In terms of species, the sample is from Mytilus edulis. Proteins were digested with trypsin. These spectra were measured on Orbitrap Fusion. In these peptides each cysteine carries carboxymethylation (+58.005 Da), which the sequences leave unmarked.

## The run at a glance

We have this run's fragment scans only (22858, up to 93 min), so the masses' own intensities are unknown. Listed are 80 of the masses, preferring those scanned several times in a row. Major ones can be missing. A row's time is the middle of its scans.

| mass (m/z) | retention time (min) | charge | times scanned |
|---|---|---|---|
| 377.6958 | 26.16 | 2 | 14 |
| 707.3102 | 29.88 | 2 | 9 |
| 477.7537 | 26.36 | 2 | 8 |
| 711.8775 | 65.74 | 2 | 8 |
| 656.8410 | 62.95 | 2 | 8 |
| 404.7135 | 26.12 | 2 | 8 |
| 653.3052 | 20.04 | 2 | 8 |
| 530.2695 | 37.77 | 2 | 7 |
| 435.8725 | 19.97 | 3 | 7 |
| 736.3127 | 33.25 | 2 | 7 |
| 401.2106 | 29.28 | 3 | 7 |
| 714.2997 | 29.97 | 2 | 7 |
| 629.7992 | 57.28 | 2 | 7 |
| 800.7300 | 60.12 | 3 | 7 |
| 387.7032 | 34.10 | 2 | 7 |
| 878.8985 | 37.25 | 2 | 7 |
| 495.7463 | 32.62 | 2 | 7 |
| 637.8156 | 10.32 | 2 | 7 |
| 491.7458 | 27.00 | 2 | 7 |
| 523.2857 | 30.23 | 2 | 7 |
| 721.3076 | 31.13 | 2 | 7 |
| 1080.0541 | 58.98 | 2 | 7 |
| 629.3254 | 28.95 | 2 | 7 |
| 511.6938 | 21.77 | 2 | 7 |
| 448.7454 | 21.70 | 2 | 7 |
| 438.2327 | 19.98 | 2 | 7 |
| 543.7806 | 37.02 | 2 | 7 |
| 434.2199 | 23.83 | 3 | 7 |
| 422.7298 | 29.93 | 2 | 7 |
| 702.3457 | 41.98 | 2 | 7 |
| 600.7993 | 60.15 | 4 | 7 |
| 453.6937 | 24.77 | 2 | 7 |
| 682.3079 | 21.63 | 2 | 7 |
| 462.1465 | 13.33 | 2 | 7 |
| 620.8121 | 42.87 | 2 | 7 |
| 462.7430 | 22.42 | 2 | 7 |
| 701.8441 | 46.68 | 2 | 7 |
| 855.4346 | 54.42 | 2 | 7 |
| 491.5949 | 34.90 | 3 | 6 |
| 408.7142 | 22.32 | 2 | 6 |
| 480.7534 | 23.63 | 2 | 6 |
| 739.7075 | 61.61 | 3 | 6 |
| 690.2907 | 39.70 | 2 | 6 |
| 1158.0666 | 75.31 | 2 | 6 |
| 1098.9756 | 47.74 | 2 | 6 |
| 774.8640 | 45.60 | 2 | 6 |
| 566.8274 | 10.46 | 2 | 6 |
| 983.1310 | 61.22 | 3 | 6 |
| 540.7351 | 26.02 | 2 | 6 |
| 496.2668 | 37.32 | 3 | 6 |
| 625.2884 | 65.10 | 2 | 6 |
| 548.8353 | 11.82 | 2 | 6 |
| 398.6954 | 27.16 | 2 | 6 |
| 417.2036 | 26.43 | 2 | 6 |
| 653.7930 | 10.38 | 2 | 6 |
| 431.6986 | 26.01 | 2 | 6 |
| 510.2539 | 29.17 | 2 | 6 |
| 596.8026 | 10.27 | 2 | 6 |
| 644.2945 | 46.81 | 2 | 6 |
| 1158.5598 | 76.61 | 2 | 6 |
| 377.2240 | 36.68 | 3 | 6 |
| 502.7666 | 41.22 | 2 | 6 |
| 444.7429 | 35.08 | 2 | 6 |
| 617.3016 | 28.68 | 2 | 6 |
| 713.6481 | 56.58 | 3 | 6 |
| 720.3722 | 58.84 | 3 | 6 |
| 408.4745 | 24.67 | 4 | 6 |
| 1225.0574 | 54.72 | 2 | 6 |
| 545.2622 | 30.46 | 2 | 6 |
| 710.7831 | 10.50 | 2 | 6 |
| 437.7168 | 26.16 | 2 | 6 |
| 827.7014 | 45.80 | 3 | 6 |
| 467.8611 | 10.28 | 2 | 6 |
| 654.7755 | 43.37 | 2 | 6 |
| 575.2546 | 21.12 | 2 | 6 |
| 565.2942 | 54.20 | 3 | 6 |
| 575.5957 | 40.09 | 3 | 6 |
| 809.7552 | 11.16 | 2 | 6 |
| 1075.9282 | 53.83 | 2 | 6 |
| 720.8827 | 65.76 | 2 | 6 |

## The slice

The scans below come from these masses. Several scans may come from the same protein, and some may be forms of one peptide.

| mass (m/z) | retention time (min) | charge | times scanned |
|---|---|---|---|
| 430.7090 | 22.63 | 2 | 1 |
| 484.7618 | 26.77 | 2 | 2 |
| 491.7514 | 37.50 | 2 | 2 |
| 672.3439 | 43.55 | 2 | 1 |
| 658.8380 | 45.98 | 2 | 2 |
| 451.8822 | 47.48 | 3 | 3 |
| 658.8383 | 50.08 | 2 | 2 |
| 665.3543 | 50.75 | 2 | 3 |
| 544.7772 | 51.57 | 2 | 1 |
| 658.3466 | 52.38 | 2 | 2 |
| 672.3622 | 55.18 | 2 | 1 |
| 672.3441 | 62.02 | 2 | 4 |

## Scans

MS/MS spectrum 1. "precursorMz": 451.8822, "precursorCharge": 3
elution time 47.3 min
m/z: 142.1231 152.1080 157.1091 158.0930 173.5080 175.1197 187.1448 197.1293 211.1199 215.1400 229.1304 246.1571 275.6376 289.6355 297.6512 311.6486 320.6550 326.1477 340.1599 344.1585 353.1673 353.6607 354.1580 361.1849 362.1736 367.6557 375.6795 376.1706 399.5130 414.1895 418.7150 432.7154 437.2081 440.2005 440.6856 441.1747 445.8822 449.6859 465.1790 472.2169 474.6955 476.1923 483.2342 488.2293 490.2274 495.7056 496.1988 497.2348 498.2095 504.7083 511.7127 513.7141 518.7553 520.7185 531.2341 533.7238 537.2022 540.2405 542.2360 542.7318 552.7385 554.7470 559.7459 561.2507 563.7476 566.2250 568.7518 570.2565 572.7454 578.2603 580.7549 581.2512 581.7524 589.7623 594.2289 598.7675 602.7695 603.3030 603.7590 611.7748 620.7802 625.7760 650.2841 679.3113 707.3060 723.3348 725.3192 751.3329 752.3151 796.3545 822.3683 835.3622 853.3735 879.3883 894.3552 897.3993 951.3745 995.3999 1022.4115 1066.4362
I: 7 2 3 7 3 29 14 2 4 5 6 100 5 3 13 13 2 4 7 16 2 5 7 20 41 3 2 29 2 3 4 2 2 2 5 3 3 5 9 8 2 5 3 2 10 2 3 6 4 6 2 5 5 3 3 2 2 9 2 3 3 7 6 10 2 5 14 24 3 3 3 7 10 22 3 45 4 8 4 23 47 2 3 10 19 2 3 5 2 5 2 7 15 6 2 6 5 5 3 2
Proposed sequence: ITIQQELEDAR with a calcium ion in place of two protons (+37.947 Da) (unlocalised) [0.90]
Source protein: Paramyosin (MEDL_24660, A0A8S3RM96)
What each peak is: 157.1091 [y1-H2O]; 158.0930 [y1-NH3]; 175.1197 [y1]; 187.1448 [a2]; 197.1293 [b2-H2O]; 215.1400 [b2]; 229.1304 [y2-NH3]; 246.1571 [y2]; 344.1585 [y3-NH3]; 361.1849 [y3]; 414.1895 [y10^3]; 441.1747 [y7-NH3^2]; 445.8822 [precursor-H2O^3]; 449.6859 [y7^2]; 472.2169 [y4-H2O]; 490.2274 [y4]; 504.7083 [y8-H2O^2]; 513.7141 [y8^2]; 537.2022 [IQQE(ca) internal]; 561.2507 [y9-H2O^2]; 570.2565 [y9^2]; 611.7748 [y10-H2O^2]; 620.7802 [y10^2]; 723.3348 [a6]; 751.3329 [b6]

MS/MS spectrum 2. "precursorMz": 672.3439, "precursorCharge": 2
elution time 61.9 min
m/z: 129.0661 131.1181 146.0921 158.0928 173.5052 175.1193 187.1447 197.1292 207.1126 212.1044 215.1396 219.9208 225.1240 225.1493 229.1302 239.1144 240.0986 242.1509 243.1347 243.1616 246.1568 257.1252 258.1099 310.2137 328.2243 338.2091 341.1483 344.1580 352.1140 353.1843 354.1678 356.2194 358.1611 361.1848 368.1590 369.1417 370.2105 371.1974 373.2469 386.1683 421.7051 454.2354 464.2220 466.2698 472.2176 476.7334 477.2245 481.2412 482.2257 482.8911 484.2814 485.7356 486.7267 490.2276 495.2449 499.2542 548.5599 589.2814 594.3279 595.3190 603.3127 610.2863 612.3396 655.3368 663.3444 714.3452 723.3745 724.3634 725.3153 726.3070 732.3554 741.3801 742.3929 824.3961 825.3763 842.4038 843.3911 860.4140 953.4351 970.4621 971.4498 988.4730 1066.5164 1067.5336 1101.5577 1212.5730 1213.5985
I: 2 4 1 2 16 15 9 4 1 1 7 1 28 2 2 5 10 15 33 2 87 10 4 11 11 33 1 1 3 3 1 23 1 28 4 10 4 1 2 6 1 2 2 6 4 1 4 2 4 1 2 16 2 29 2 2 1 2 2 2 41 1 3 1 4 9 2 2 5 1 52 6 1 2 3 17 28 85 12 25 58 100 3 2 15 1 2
Against scan 1, this peptide measures about 9.95 Da lighter. Shared peaks include scan 1's y1, y2, y3 and y4. Shifted by that mass: scan 1's b6 to 741.3801.
Proposed sequence: (fo)-ITIQQELEDAR [0.50]; alternatively IT(fo)IQQELEDAR [0.35]
These differ only in where the modification sits.
Source protein: Paramyosin (MEDL_24660, A0A8S3RM96)
What each peak is (best match): 158.0928 [y1-NH3]; 175.1193 [y1]; 215.1396 [a2]; 225.1240 [b2-H2O]; 229.1302 [y2-NH3]; 240.0986 [QE-H2O internal]; 242.1509 [IQ internal]; 243.1347 [b2]; 246.1568 [y2]; 257.1252 [QQ internal]; 258.1099 [QE internal]; 328.2243 [a3]; 338.2091 [b3-H2O]; 344.1580 [y3-NH3]; 356.2194 [b3]; 358.1611 [LED internal]; 361.1848 [y3]; 368.1590 [QQE-H2O internal]; 370.2105 [IQQ internal]; 386.1683 [QQE internal]; 421.7051 [y7-H2O^2]; 466.2698 [b4-H2O]; 472.2176 [y4-H2O]; 484.2814 [b4]; 485.7356 [y8-H2O^2]; 490.2276 [y4]; 499.2542 [IQQE internal]; 594.3279 [b5-H2O]; 603.3127 [y5]; 612.3396 [b5]; 663.3444 [precursor-H2O^2]; 714.3452 [y6-H2O]; 723.3745 [b6-H2O]; 732.3554 [y6]; 741.3801 [b6]; 842.4038 [y7-H2O]; 843.3911 [y7-NH3]; 860.4140 [y7]; 970.4621 [y8-H2O]; 971.4498 [y8-NH3]; 988.4730 [y8]; 1101.5577 [y9]

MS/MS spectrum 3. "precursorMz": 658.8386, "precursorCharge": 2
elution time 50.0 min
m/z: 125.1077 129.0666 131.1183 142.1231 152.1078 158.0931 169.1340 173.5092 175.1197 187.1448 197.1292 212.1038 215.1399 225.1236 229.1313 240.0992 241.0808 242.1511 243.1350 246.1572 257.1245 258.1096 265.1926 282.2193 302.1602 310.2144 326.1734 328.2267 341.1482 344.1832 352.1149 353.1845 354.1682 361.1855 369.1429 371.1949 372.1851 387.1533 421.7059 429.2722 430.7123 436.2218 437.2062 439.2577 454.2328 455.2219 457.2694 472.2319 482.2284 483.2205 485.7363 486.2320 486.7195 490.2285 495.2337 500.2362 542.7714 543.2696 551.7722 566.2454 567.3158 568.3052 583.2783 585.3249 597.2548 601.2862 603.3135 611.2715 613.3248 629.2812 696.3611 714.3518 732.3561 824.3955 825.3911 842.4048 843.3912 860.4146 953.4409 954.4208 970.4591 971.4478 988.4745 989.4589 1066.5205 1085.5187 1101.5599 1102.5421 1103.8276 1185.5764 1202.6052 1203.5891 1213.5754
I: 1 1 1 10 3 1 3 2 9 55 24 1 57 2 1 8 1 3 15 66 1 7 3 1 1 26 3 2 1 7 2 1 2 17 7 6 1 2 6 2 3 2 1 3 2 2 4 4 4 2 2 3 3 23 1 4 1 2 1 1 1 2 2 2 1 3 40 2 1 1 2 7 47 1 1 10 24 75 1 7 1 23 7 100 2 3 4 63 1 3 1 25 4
Against scan 1, this peptide measures about 36.96 Da lighter. The peaks in common include that scan's b2, y1, y2, y3 and y4. Shifted by that mass, divided by the ion's charge: that scan's y8^2 to 495.2337, y9^2 to 551.7722.
Proposed sequence: ITIQ(deam)QELEDAR [0.99]
Source protein: Paramyosin (MEDL_24660, A0A8S3RM96)
What each peak is: 158.0931 [y1-NH3]; 175.1197 [y1]; 187.1448 [a2]; 197.1292 [b2-H2O]; 215.1399 [b2]; 229.1313 [y2-NH3]; 243.1350 [IQ(deam) internal]; 246.1572 [y2]; 258.1096 [Q(deam)Q internal]; 302.1602 [y5^2]; 310.2144 [b3-H2O]; 326.1734 [TIQ(deam)-H2O internal]; 328.2267 [b3]; 344.1832 [TIQ(deam) internal]; 361.1855 [y3]; 369.1429 [Q(deam)QE-H2O internal]; 371.1949 [IQ(deam)Q internal]; 387.1533 [Q(deam)QE internal]; 421.7059 [y7-H2O^2]; 429.2722 [a4]; 430.7123 [y7^2]; 439.2577 [b4-H2O]; 457.2694 [b4]; 486.2320 [y8-H2O^2]; 486.7195 [y8-NH3^2]; 490.2285 [y4]; 495.2337 [y8^2]; 500.2362 [IQ(deam)QE internal]; 542.7714 [y9-H2O^2]; 551.7722 [y9^2]; 567.3158 [b5-H2O]; 568.3052 [b5-NH3]; 585.3249 [b5]; 603.3135 [y5]; 696.3611 [b6-H2O]; 714.3518 [y6-H2O]; 732.3561 [y6]; 842.4048 [y7-H2O]; 843.3912 [y7-NH3]; 860.4146 [y7]; 971.4478 [y8-H2O]; 989.4589 [y8]; 1085.5187 [y9-NH3]; 1102.5421 [y9]; 1185.5764 [y10-H2O]; 1203.5891 [y10]

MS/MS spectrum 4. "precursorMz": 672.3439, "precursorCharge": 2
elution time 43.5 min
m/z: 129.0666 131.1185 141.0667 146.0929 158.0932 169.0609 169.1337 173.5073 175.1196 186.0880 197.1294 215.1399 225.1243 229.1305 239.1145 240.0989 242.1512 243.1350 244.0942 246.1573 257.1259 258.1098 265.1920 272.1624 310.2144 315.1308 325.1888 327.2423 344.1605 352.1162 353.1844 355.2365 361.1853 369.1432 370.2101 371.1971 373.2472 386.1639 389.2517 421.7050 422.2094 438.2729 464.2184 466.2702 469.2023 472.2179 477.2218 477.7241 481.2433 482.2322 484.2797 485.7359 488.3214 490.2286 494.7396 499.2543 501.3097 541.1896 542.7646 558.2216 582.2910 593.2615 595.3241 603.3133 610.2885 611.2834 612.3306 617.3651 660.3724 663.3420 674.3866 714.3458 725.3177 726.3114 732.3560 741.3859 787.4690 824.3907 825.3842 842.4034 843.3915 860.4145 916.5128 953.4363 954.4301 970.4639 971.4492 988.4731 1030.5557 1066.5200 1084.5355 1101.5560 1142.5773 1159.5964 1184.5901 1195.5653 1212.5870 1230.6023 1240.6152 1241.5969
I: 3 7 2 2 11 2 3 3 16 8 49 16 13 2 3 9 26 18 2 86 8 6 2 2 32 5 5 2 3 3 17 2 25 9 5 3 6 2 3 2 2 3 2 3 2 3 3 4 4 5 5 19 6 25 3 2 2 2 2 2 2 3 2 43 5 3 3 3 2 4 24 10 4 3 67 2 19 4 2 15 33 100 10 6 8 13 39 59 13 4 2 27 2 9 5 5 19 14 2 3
Against scan 1, the neutral mass is about 9.95 Da lighter. Recurring here: scan 1's y1, y2, y3 and y4. Shifted by that mass: that scan's b6 to 741.3859.
Proposed sequence: IT(fo)IQQELEDAR [0.60]; alternatively (fo)-ITIQQELEDAR [0.30]
These differ only in where the modification sits.
Source protein: Paramyosin (MEDL_24660, A0A8S3RM96)
What each peak is (best match): 158.0932 [y1-NH3]; 175.1196 [y1]; 215.1399 [a2]; 225.1243 [b2-H2O]; 229.1305 [y2-NH3]; 240.0989 [QE-H2O internal]; 242.1512 [IQ internal]; 243.1350 [b2]; 246.1573 [y2]; 257.1259 [QQ internal]; 258.1098 [QE internal]; 344.1605 [y3-NH3]; 353.1844 [T(fo)IQ-H2O internal]; 361.1853 [y3]; 370.2101 [IQQ internal]; 371.1971 [T(fo)IQ internal]; 421.7050 [y7-H2O^2]; 422.2094 [y7-H2O^2 isotope]; 466.2702 [b4-H2O]; 472.2179 [y4-H2O]; 484.2797 [b4]; 485.7359 [y8-H2O^2]; 490.2286 [y4]; 494.7396 [y8^2]; 499.2543 [T(fo)IQQ internal]; 542.7646 [y9-NH3^2]; 603.3133 [y5]; 663.3420 [precursor-H2O^2]; 714.3458 [y6-H2O]; 732.3560 [y6]; 741.3859 [b6]; 842.4034 [y7-H2O]; 843.3915 [y7-NH3]; 860.4145 [y7]; 970.4639 [y8-H2O]; 971.4492 [y8-NH3]; 988.4731 [y8]; 1084.5355 [y9-NH3]; 1101.5560 [y9]; 1212.5870 [y10-H2O]; 1230.6023 [y10]

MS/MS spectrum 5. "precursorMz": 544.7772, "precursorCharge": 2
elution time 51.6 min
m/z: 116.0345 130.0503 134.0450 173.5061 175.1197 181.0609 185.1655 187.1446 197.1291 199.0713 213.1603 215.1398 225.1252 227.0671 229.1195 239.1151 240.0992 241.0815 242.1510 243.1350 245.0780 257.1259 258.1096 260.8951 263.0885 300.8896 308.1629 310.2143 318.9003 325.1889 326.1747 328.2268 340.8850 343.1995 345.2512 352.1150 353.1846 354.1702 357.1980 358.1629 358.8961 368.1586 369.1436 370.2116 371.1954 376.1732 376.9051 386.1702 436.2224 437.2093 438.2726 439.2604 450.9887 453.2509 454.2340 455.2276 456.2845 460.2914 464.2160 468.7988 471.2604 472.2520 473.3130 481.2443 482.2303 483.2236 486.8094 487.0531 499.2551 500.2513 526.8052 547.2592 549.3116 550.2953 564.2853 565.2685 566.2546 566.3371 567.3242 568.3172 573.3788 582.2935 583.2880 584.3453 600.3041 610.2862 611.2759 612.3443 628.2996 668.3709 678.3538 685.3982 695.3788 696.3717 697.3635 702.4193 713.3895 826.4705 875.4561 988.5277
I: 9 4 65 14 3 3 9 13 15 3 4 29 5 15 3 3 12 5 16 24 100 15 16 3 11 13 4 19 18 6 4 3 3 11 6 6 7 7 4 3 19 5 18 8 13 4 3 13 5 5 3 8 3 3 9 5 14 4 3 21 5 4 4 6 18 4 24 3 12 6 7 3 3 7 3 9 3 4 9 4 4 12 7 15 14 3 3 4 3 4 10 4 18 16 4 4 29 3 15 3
Proposed sequence: ITIQQELED [0.99]
Source protein: Paramyosin (MEDL_24660, A0A8S3RM96)
What each peak is: 116.0345 [y1-H2O]; 134.0450 [y1]; 187.1446 [a2]; 197.1291 [b2-H2O]; 215.1398 [b2]; 245.0780 [y2-H2O]; 263.0885 [y2]; 310.2143 [b3-H2O]; 325.1889 [TIQ-H2O internal]; 328.2268 [b3]; 343.1995 [TIQ internal]; 353.1846 [QEL-H2O internal]; 358.1629 [y3-H2O]; 368.1586 [QQE-H2O internal]; 370.2116 [IQQ internal]; 371.1954 [QEL internal]; 376.1732 [y3]; 386.1702 [QQE internal]; 438.2726 [b4-H2O]; 439.2604 [b4-NH3]; 456.2845 [b4]; 471.2604 [TIQQ internal]; 499.2551 [IQQE internal]; 566.3371 [b5-H2O]; 584.3453 [b5]; 695.3788 [b6-H2O]; 713.3895 [b6]; 826.4705 [b7]

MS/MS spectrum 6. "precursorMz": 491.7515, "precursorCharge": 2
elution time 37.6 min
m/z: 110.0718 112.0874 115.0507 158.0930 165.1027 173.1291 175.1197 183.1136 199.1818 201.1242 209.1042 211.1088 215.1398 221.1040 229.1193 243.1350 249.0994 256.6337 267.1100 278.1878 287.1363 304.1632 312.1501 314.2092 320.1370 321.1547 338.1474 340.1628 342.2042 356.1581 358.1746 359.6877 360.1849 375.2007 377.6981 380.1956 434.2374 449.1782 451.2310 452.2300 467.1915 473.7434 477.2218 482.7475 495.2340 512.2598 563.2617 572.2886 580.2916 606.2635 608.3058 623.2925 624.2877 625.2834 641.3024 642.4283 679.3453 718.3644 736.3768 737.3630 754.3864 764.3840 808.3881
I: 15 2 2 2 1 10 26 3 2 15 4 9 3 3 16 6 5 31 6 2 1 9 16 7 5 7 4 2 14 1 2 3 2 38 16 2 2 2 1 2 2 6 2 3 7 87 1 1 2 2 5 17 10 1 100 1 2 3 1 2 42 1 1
Proposed sequence: (fo)-SLLEHAER [0.80]; alternatively S(fo)LLEHAER [0.10]
These differ only in where the modification sits.
Source protein: Paramyosin (MEDL_24660, A0A8S3RM96)
What each peak is (best match): 110.0718 [immonium H]; 112.0874 [immonium R-NH3]; 158.0930 [y1-NH3]; 175.1197 [y1]; 201.1242 [a2]; 209.1042 [HA internal]; 211.1088 [b2-H2O]; 215.1398 [LE-CO internal]; 229.1193 [b2]; 243.1350 [LE internal]; 249.0994 [EH-H2O internal]; 256.6337 [y4^2]; 267.1100 [EH internal]; 287.1363 [y2-NH3]; 304.1632 [y2]; 312.1501 [y5-H2O^2]; 314.2092 [a3]; 320.1370 [EHA-H2O internal]; 321.1547 [y5^2]; 338.1474 [EHA internal]; 342.2042 [b3]; 358.1746 [y3-NH3]; 375.2007 [y3]; 377.6981 [y6^2]; 380.1956 [LEH internal]; 434.2374 [y7^2]; 451.2310 [LEHA internal]; 467.1915 [EHAE internal]; 482.7475 [precursor-H2O^2]; 495.2340 [y4-NH3]; 512.2598 [y4]; 608.3058 [b5]; 623.2925 [y5-H2O]; 641.3024 [y5]; 679.3453 [b6]; 736.3768 [y6-H2O]; 737.3630 [y6-NH3]; 754.3864 [y6]; 808.3881 [b7]

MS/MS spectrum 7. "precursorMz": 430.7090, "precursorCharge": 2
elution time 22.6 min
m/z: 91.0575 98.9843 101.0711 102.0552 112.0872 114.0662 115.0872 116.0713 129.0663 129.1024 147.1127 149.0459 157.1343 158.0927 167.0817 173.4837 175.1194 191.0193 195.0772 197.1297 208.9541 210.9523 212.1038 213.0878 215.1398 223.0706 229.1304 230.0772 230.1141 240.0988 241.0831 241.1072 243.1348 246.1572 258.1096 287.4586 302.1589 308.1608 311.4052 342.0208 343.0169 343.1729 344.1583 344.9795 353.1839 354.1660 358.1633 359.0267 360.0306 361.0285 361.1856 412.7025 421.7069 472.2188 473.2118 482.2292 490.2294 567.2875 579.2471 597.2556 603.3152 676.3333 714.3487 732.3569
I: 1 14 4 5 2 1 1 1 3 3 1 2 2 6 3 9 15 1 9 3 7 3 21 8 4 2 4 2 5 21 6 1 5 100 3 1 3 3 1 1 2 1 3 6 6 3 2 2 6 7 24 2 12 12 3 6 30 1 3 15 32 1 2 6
Compared with scan 3, this peptide measures about 456.26 Da lighter. Shared peaks include scan 3's y1, y2, y3, y4, y5, y5^2 and y6.
Proposed sequence: QELEDAR [0.99]
Source protein: Paramyosin (MEDL_24660, A0A8S3RM96)
What each peak is: 101.0711 [a1]; 102.0552 [immonium E]; 112.0872 [immonium R-NH3]; 158.0927 [y1-NH3]; 175.1194 [y1]; 215.1398 [EL-CO internal]; 229.1304 [y2-NH3]; 230.1141 [a2]; 240.0988 [b2-H2O]; 241.0831 [b2-NH3]; 243.1348 [EL internal]; 246.1572 [y2]; 258.1096 [b2]; 302.1589 [y5^2]; 343.1729 [y3-H2O]; 344.1583 [y3-NH3]; 353.1839 [b3-H2O]; 354.1660 [b3-NH3]; 358.1633 [y6-NH3^2]; 361.1856 [y3]; 421.7069 [precursor-H2O^2]; 472.2188 [y4-H2O]; 482.2292 [b4-H2O]; 490.2294 [y4]; 597.2556 [b5-H2O]; 603.3152 [y5]; 714.3487 [y6-H2O]; 732.3569 [y6]

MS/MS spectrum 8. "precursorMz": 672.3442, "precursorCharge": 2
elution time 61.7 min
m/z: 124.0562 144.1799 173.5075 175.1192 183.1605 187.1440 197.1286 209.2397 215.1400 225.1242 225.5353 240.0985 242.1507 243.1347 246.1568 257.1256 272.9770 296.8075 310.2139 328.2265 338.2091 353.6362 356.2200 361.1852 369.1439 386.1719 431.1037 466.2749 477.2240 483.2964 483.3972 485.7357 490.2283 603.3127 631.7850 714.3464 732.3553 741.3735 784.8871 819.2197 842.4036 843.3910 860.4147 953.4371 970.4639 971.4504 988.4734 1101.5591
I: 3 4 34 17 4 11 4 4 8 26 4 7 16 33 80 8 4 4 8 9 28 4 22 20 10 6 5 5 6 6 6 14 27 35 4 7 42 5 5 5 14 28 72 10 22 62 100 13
Relative to scan 1, the neutral mass is about 9.95 Da lighter. The peaks in common include scan 1's y1, y2, y3 and y4. Shifted by that mass: that scan's b6 to 741.3735.
Proposed sequence: (fo)-ITIQQELEDAR [0.75]; alternatively IT(fo)IQQELEDAR [0.15]
These differ only in where the modification sits.
Source protein: Paramyosin (MEDL_24660, A0A8S3RM96)
What each peak is (best match): 175.1192 [y1]; 215.1400 [a2]; 225.1242 [b2-H2O]; 242.1507 [IQ internal]; 243.1347 [b2]; 246.1568 [y2]; 257.1256 [QQ internal]; 328.2265 [a3]; 338.2091 [b3-H2O]; 356.2200 [b3]; 361.1852 [y3]; 386.1719 [QQE internal]; 485.7357 [y8-H2O^2]; 490.2283 [y4]; 603.3127 [y5]; 714.3464 [y6-H2O]; 732.3553 [y6]; 741.3735 [b6]; 842.4036 [y7-H2O]; 843.3910 [y7-NH3]; 860.4147 [y7]; 970.4639 [y8-H2O]; 971.4504 [y8-NH3]; 988.4734 [y8]; 1101.5591 [y9]

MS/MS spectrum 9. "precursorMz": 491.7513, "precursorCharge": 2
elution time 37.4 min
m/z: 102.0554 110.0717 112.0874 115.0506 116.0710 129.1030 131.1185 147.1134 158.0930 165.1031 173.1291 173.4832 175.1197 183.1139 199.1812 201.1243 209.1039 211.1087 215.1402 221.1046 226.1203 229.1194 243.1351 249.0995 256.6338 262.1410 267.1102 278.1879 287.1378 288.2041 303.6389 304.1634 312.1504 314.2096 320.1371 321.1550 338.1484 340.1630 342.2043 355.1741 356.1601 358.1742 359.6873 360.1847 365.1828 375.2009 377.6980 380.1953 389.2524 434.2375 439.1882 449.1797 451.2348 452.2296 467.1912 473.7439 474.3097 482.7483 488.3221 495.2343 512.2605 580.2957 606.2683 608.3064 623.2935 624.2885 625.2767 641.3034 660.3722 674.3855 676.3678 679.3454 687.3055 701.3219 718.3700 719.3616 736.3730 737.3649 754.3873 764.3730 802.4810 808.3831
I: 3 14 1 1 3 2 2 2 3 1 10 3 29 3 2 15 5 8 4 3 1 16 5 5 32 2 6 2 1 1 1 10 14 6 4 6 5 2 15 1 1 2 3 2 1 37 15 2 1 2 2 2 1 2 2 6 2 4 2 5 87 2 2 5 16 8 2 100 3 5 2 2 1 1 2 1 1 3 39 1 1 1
Proposed sequence: (fo)-SLLEHAER [0.75]; alternatively S(fo)LLEHAER [0.15]
These differ only in where the modification sits.
Source protein: Paramyosin (MEDL_24660, A0A8S3RM96)
What each peak is (best match): 102.0554 [immonium E]; 110.0717 [immonium H]; 112.0874 [immonium R-NH3]; 158.0930 [y1-NH3]; 175.1197 [y1]; 201.1243 [a2]; 209.1039 [HA internal]; 211.1087 [b2-H2O]; 215.1402 [LE-CO internal]; 229.1194 [b2]; 243.1351 [LE internal]; 249.0995 [EH-H2O internal]; 256.6338 [y4^2]; 267.1102 [EH internal]; 287.1378 [y2-NH3]; 304.1634 [y2]; 312.1504 [y5-H2O^2]; 314.2096 [a3]; 320.1371 [EHA-H2O internal]; 321.1550 [y5^2]; 338.1484 [EHA internal]; 342.2043 [b3]; 358.1742 [y3-NH3]; 375.2009 [y3]; 377.6980 [y6^2]; 380.1953 [LEH internal]; 434.2375 [y7^2]; 451.2348 [LEHA internal]; 467.1912 [EHAE internal]; 482.7483 [precursor-H2O^2]; 495.2343 [y4-NH3]; 512.2605 [y4]; 608.3064 [b5]; 623.2935 [y5-H2O]; 641.3034 [y5]; 679.3454 [b6]; 736.3730 [y6-H2O]; 737.3649 [y6-NH3]; 754.3873 [y6]; 808.3831 [b7]

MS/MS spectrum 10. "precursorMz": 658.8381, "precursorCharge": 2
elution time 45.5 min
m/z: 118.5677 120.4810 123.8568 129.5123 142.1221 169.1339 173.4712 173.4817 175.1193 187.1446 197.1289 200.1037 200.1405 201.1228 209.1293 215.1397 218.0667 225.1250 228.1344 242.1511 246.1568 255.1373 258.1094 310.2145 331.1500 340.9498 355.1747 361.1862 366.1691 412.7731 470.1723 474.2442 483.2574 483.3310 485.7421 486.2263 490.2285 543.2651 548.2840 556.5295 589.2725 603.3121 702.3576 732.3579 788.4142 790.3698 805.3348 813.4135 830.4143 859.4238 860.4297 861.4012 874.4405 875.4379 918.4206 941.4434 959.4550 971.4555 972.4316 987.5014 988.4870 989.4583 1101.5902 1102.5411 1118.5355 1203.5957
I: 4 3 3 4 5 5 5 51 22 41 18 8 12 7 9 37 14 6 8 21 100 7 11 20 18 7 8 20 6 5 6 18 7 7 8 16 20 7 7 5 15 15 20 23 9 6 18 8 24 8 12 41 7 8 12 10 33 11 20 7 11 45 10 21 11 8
The same precursor as scan 3, but 4 min earlier. A modification may sit on another residue here, which would move the fragments between the two sites. Recurring here: scan 3's y2, y3, y4, y5, y6, y8, y9 and y10.
Proposed sequence: ITIQQ(deam)ELEDAR [0.98]
Source protein: Paramyosin (MEDL_24660, A0A8S3RM96)
What each peak is: 175.1193 [y1]; 187.1446 [a2]; 197.1289 [b2-H2O]; 215.1397 [b2]; 242.1511 [IQ internal]; 246.1568 [y2]; 258.1094 [QQ(deam) internal]; 310.2145 [b3-H2O]; 361.1862 [y3]; 486.2263 [y8-H2O^2]; 490.2285 [y4]; 543.2651 [y9-NH3^2]; 603.3121 [y5]; 732.3579 [y6]; 861.4012 [y7]; 971.4555 [y8-H2O]; 972.4316 [y8-NH3]; 989.4583 [y8]; 1102.5411 [y9]; 1203.5957 [y10]

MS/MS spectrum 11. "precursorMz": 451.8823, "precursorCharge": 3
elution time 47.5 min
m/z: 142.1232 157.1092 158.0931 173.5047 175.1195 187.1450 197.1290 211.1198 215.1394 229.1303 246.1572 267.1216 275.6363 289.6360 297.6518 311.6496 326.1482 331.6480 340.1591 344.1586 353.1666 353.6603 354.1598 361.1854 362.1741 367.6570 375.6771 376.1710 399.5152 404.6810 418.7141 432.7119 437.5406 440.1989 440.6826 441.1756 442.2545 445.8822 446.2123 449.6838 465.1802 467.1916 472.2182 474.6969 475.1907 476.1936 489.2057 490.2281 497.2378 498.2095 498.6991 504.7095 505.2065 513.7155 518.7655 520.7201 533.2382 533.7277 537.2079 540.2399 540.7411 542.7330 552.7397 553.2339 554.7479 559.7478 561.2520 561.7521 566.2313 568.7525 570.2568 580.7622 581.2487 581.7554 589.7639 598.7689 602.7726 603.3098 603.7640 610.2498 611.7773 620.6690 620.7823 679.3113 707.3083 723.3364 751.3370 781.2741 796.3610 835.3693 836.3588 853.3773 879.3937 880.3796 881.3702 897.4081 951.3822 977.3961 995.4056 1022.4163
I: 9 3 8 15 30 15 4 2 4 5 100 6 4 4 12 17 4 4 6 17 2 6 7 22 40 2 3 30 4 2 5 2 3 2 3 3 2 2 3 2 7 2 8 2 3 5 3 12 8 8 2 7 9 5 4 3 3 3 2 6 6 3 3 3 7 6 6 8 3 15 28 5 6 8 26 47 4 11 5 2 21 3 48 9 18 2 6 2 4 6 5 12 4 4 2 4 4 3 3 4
Same precursor as scan 1 and at about the same time. Shared peaks include scan 1's y1, y2, y3, y4, y7^2, y8^2, y9^2 and y10^2.
Proposed sequence: ITIQQELEDAR with a calcium ion in place of two protons (+37.947 Da) (unlocalised) [0.90]
Source protein: Paramyosin (MEDL_24660, A0A8S3RM96)
What each peak is: 157.1092 [y1-H2O]; 158.0931 [y1-NH3]; 175.1195 [y1]; 187.1450 [a2]; 197.1290 [b2-H2O]; 215.1394 [b2]; 229.1303 [y2-NH3]; 246.1572 [y2]; 344.1586 [y3-NH3]; 361.1854 [y3]; 440.6826 [y7-H2O^2]; 441.1756 [y7-NH3^2]; 445.8822 [precursor-H2O^3]; 446.2123 [precursor-NH3^3]; 449.6838 [y7^2]; 472.2182 [y4-H2O]; 490.2281 [y4]; 504.7095 [y8-H2O^2]; 505.2065 [y8-NH3^2]; 513.7155 [y8^2]; 561.2520 [y9-H2O^2]; 570.2568 [y9^2]; 603.3098 [y5]; 611.7773 [y10-H2O^2]; 620.7823 [y10^2]; 723.3364 [a6]; 751.3370 [b6]

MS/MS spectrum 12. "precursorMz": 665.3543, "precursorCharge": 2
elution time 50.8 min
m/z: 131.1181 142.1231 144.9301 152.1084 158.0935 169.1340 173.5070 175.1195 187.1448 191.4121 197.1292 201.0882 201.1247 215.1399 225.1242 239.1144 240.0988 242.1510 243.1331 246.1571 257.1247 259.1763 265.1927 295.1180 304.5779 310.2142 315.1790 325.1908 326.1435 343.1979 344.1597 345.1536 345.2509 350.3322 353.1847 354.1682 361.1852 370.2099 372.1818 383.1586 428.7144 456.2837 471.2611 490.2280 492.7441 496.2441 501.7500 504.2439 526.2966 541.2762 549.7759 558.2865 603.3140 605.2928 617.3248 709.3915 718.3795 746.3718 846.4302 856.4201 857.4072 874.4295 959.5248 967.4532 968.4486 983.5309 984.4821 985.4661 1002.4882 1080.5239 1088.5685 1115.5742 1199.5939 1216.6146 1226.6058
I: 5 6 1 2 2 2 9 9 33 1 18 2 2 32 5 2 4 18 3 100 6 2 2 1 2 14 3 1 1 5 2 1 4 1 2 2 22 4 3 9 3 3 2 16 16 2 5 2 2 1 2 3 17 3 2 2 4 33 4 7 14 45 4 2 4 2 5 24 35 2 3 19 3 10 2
Compared with scan 3, this peptide measures about 13.03 Da heavier. Recurring here: scan 3's b2, y1, y2, y3, y4 and y5. Moved by the same mass, divided by the ion's charge: that scan's y8 to 1002.4882, y8^2 to 501.7500, y9 to 1115.5742, y9^2 to 558.2865, y10 to 1216.6146.
Proposed sequence: ITIQQE(me)LEDAR [0.90]
Source protein: Paramyosin (MEDL_24660, A0A8S3RM96)
What each peak is: 158.0935 [y1-NH3]; 175.1195 [y1]; 187.1448 [a2]; 197.1292 [b2-H2O]; 215.1399 [b2]; 225.1242 [LE-H2O internal]; 242.1510 [IQ internal]; 243.1331 [LE internal]; 246.1571 [y2]; 257.1247 [QQ internal]; 310.2142 [b3-H2O]; 325.1908 [TIQ-H2O internal]; 343.1979 [TIQ internal]; 344.1597 [y3-NH3]; 361.1852 [y3]; 370.2099 [IQQ internal]; 428.7144 [y7-H2O^2]; 456.2837 [b4]; 471.2611 [TIQQ internal]; 490.2280 [y4]; 492.7441 [y8-H2O^2]; 501.7500 [y8^2]; 549.7759 [y9-NH3^2]; 558.2865 [y9^2]; 603.3140 [y5]; 709.3915 [b6-H2O]; 746.3718 [y6]; 856.4201 [y7-H2O]; 857.4072 [y7-NH3]; 874.4295 [y7]; 984.4821 [y8-H2O]; 985.4661 [y8-NH3]; 1002.4882 [y8]; 1115.5742 [y9]; 1199.5939 [y10-NH3]; 1216.6146 [y10]

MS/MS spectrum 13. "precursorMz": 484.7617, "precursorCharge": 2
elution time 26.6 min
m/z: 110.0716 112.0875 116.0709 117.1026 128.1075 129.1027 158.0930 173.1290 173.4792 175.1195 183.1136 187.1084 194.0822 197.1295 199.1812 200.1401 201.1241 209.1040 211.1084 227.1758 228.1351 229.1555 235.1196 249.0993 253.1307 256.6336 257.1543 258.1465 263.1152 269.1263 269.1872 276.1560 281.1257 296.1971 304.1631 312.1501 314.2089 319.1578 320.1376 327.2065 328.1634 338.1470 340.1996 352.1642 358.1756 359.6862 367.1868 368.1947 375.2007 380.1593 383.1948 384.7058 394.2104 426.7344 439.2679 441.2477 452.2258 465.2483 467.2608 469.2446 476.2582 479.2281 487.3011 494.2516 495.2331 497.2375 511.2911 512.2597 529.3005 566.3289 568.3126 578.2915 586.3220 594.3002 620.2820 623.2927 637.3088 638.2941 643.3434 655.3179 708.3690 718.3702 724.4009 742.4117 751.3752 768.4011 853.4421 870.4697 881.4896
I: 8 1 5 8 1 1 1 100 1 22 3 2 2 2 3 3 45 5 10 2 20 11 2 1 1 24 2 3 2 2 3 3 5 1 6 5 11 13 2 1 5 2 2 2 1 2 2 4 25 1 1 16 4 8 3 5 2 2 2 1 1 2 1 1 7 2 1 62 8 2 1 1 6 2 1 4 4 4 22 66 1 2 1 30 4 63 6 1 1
Proposed sequence: SLLE(me)HAER [0.90]
Source protein: Paramyosin (MEDL_24660, A0A8S3RM96)
What each peak is: 110.0716 [immonium H]; 112.0875 [immonium R-NH3]; 158.0930 [y1-NH3]; 173.1290 [a2]; 175.1195 [y1]; 183.1136 [b2-H2O]; 199.1812 [LL-CO internal]; 201.1241 [b2]; 209.1040 [HA internal]; 227.1758 [LL internal]; 253.1307 [E(me)H-CO internal]; 256.6336 [y4^2]; 263.1152 [E(me)H-H2O internal]; 281.1257 [E(me)H internal]; 296.1971 [b3-H2O]; 304.1631 [y2]; 314.2089 [b3]; 319.1578 [y5-H2O^2]; 320.1376 [HAE-H2O internal]; 328.1634 [y5^2]; 338.1470 [HAE internal]; 352.1642 [E(me)HA internal]; 358.1756 [y3-NH3]; 375.2007 [y3]; 384.7058 [y6^2]; 394.2104 [LE(me)H internal]; 441.2477 [y7^2]; 465.2483 [LE(me)HA internal]; 494.2516 [y4-H2O]; 495.2331 [y4-NH3]; 512.2597 [y4]; 637.3088 [y5-H2O]; 638.2941 [y5-NH3]; 655.3179 [y5]; 751.3752 [y6-NH3]; 768.4011 [y6]; 881.4896 [y7]

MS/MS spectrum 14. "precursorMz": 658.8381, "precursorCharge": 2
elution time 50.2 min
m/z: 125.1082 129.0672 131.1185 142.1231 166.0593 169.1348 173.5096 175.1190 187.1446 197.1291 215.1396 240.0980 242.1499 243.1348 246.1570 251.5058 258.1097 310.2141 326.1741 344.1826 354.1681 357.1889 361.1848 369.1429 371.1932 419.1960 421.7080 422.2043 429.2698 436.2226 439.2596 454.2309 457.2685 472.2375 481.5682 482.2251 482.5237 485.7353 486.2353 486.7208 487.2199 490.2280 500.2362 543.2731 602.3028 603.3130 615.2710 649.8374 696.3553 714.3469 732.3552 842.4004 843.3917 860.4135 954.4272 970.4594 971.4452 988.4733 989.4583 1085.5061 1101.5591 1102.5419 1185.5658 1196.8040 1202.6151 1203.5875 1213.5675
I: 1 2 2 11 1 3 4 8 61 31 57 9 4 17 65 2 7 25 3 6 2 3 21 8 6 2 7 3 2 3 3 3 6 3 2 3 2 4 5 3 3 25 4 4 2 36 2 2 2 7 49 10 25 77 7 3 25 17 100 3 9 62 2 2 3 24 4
The same precursor as scan 10, but 5 min later. A modification may sit on another residue here, which would move the fragments between the two sites. Shared peaks include that scan's y2, y3, y4, y5, y6, y8, y9 and y10.
Proposed sequence: ITIQ(deam)QELEDAR [0.99]
Source protein: Paramyosin (MEDL_24660, A0A8S3RM96)
What each peak is: 175.1190 [y1]; 187.1446 [a2]; 197.1291 [b2-H2O]; 215.1396 [b2]; 243.1348 [IQ(deam) internal]; 246.1570 [y2]; 258.1097 [Q(deam)Q internal]; 310.2141 [b3-H2O]; 326.1741 [TIQ(deam)-H2O internal]; 344.1826 [TIQ(deam) internal]; 361.1848 [y3]; 371.1932 [IQ(deam)Q internal]; 421.7080 [y7-H2O^2]; 429.2698 [a4]; 439.2596 [b4-H2O]; 457.2685 [b4]; 486.7208 [y8-NH3^2]; 490.2280 [y4]; 500.2362 [IQ(deam)QE internal]; 602.3028 [y10^2]; 603.3130 [y5]; 649.8374 [precursor-H2O^2]; 696.3553 [b6-H2O]; 714.3469 [y6-H2O]; 732.3552 [y6]; 842.4004 [y7-H2O]; 843.3917 [y7-NH3]; 860.4135 [y7]; 971.4452 [y8-H2O]; 989.4583 [y8]; 1085.5061 [y9-NH3]; 1102.5419 [y9]; 1203.5875 [y10]

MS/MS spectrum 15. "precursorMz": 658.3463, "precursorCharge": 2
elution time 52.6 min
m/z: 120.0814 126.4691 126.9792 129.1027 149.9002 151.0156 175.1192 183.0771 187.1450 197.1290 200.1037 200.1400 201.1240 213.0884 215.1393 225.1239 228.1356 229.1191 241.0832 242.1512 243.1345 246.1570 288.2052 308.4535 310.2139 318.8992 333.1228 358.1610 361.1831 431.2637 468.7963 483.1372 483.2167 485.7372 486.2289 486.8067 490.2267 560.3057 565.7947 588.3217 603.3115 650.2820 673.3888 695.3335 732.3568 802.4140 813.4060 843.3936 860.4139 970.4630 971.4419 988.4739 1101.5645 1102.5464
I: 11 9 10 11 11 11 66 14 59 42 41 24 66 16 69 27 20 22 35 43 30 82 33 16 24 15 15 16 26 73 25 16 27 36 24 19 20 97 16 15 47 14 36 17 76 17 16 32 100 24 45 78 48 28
Compared with scan 10, this peptide measures about 0.98 Da lighter. The peaks in common include that scan's b2, y1, y2, y3, y4, y5 and y6. Moved by the same mass: scan 10's y7 to 860.4139, y8 to 988.4739, y9 to 1101.5645.
Proposed sequence: ITIQQELEDAR [0.99]
Source protein: Paramyosin (MEDL_24660, A0A8S3RM96)
What each peak is: 175.1192 [y1]; 187.1450 [a2]; 197.1290 [b2-H2O]; 215.1393 [b2]; 225.1239 [EL-H2O internal]; 242.1512 [IQ internal]; 243.1345 [EL internal]; 246.1570 [y2]; 310.2139 [b3-H2O]; 358.1610 [LED internal]; 361.1831 [y3]; 485.7372 [y8-H2O^2]; 486.2289 [y8-NH3^2]; 490.2267 [y4]; 603.3115 [y5]; 732.3568 [y6]; 843.3936 [y7-NH3]; 860.4139 [y7]; 970.4630 [y8-H2O]; 971.4419 [y8-NH3]; 988.4739 [y8]; 1101.5645 [y9]

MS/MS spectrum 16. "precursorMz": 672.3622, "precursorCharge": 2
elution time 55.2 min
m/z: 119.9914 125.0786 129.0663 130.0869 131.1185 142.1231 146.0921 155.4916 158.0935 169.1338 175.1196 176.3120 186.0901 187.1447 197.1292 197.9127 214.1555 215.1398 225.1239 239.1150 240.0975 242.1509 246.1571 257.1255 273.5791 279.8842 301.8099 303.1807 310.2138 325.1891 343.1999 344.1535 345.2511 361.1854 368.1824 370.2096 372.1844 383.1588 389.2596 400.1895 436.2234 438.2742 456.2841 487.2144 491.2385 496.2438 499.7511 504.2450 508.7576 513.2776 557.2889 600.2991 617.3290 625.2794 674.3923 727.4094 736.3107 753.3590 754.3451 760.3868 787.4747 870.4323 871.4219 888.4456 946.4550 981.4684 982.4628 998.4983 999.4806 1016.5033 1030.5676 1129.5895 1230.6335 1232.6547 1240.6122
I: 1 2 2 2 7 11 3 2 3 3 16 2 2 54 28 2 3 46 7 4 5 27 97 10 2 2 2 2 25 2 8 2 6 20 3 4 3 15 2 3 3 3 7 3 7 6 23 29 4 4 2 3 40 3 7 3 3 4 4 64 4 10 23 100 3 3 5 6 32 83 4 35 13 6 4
Compared with scan 12, the neutral mass is about 14.02 Da heavier. The peaks in common include that scan's b2, b4, y1, y2 and y3. Moved by the same mass: that scan's y4 to 504.2450, y5 to 617.3290, y6 to 760.3868, y7 to 888.4456, y8 to 1016.5033.
Proposed sequence: ITIQQE(me)LE(me)DAR [0.90]
Source protein: Paramyosin (MEDL_24660, A0A8S3RM96)
What each peak is: 158.0935 [y1-NH3]; 175.1196 [y1]; 187.1447 [a2]; 197.1292 [b2-H2O]; 214.1555 [IQ-CO internal]; 215.1398 [b2]; 242.1509 [IQ internal]; 246.1571 [y2]; 257.1255 [QQ internal]; 310.2138 [b3-H2O]; 325.1891 [TIQ-H2O internal]; 343.1999 [TIQ internal]; 361.1854 [y3]; 370.2096 [IQQ internal]; 372.1844 [y6-NH3^2]; 438.2742 [b4-H2O]; 456.2841 [b4]; 487.2144 [y4-NH3]; 499.7511 [y8-H2O^2]; 504.2450 [y4]; 508.7576 [y8^2]; 600.2991 [y5-NH3]; 617.3290 [y5]; 760.3868 [y6]; 870.4323 [y7-H2O]; 871.4219 [y7-NH3]; 888.4456 [y7]; 998.4983 [y8-H2O]; 999.4806 [y8-NH3]; 1016.5033 [y8]; 1129.5895 [y9]; 1230.6335 [y10]

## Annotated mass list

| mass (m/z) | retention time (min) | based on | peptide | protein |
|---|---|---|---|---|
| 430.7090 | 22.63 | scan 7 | QELEDAR | Paramyosin (A0A8S3RM96) |
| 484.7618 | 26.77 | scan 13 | SLLE(me)HAER | Paramyosin (A0A8S3RM96) |
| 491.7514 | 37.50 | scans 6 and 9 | (fo)-SLLEHAER (site uncertain) | Paramyosin (A0A8S3RM96) |
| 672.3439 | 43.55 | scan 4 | IT(fo)IQQELEDAR (site uncertain) | Paramyosin (A0A8S3RM96) |
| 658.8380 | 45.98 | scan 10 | ITIQQ(deam)ELEDAR | Paramyosin (A0A8S3RM96) |
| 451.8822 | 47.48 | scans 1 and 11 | ITIQQELEDAR + a calcium ion in place of two protons (+37.947 Da) (site open) | Paramyosin (A0A8S3RM96) |
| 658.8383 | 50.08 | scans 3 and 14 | ITIQ(deam)QELEDAR | Paramyosin (A0A8S3RM96) |
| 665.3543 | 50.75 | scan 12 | ITIQQE(me)LEDAR | Paramyosin (A0A8S3RM96) |
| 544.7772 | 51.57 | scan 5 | ITIQQELED | Paramyosin (A0A8S3RM96) |
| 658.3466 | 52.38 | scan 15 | ITIQQELEDAR | Paramyosin (A0A8S3RM96) |
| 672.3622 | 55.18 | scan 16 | ITIQQE(me)LE(me)DAR | Paramyosin (A0A8S3RM96) |
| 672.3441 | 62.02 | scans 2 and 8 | (fo)-ITIQQELEDAR (site uncertain) | Paramyosin (A0A8S3RM96) |

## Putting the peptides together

- Scans 1, 2, 3, 4, 5, 6, 7, 8, 9, 10, 11, 12, 13, 14, 15 and 16: 4 peptides of Paramyosin (MEDL_24660, A0A8S3RM96). These scans cover residues 606-624 of its 869 residues.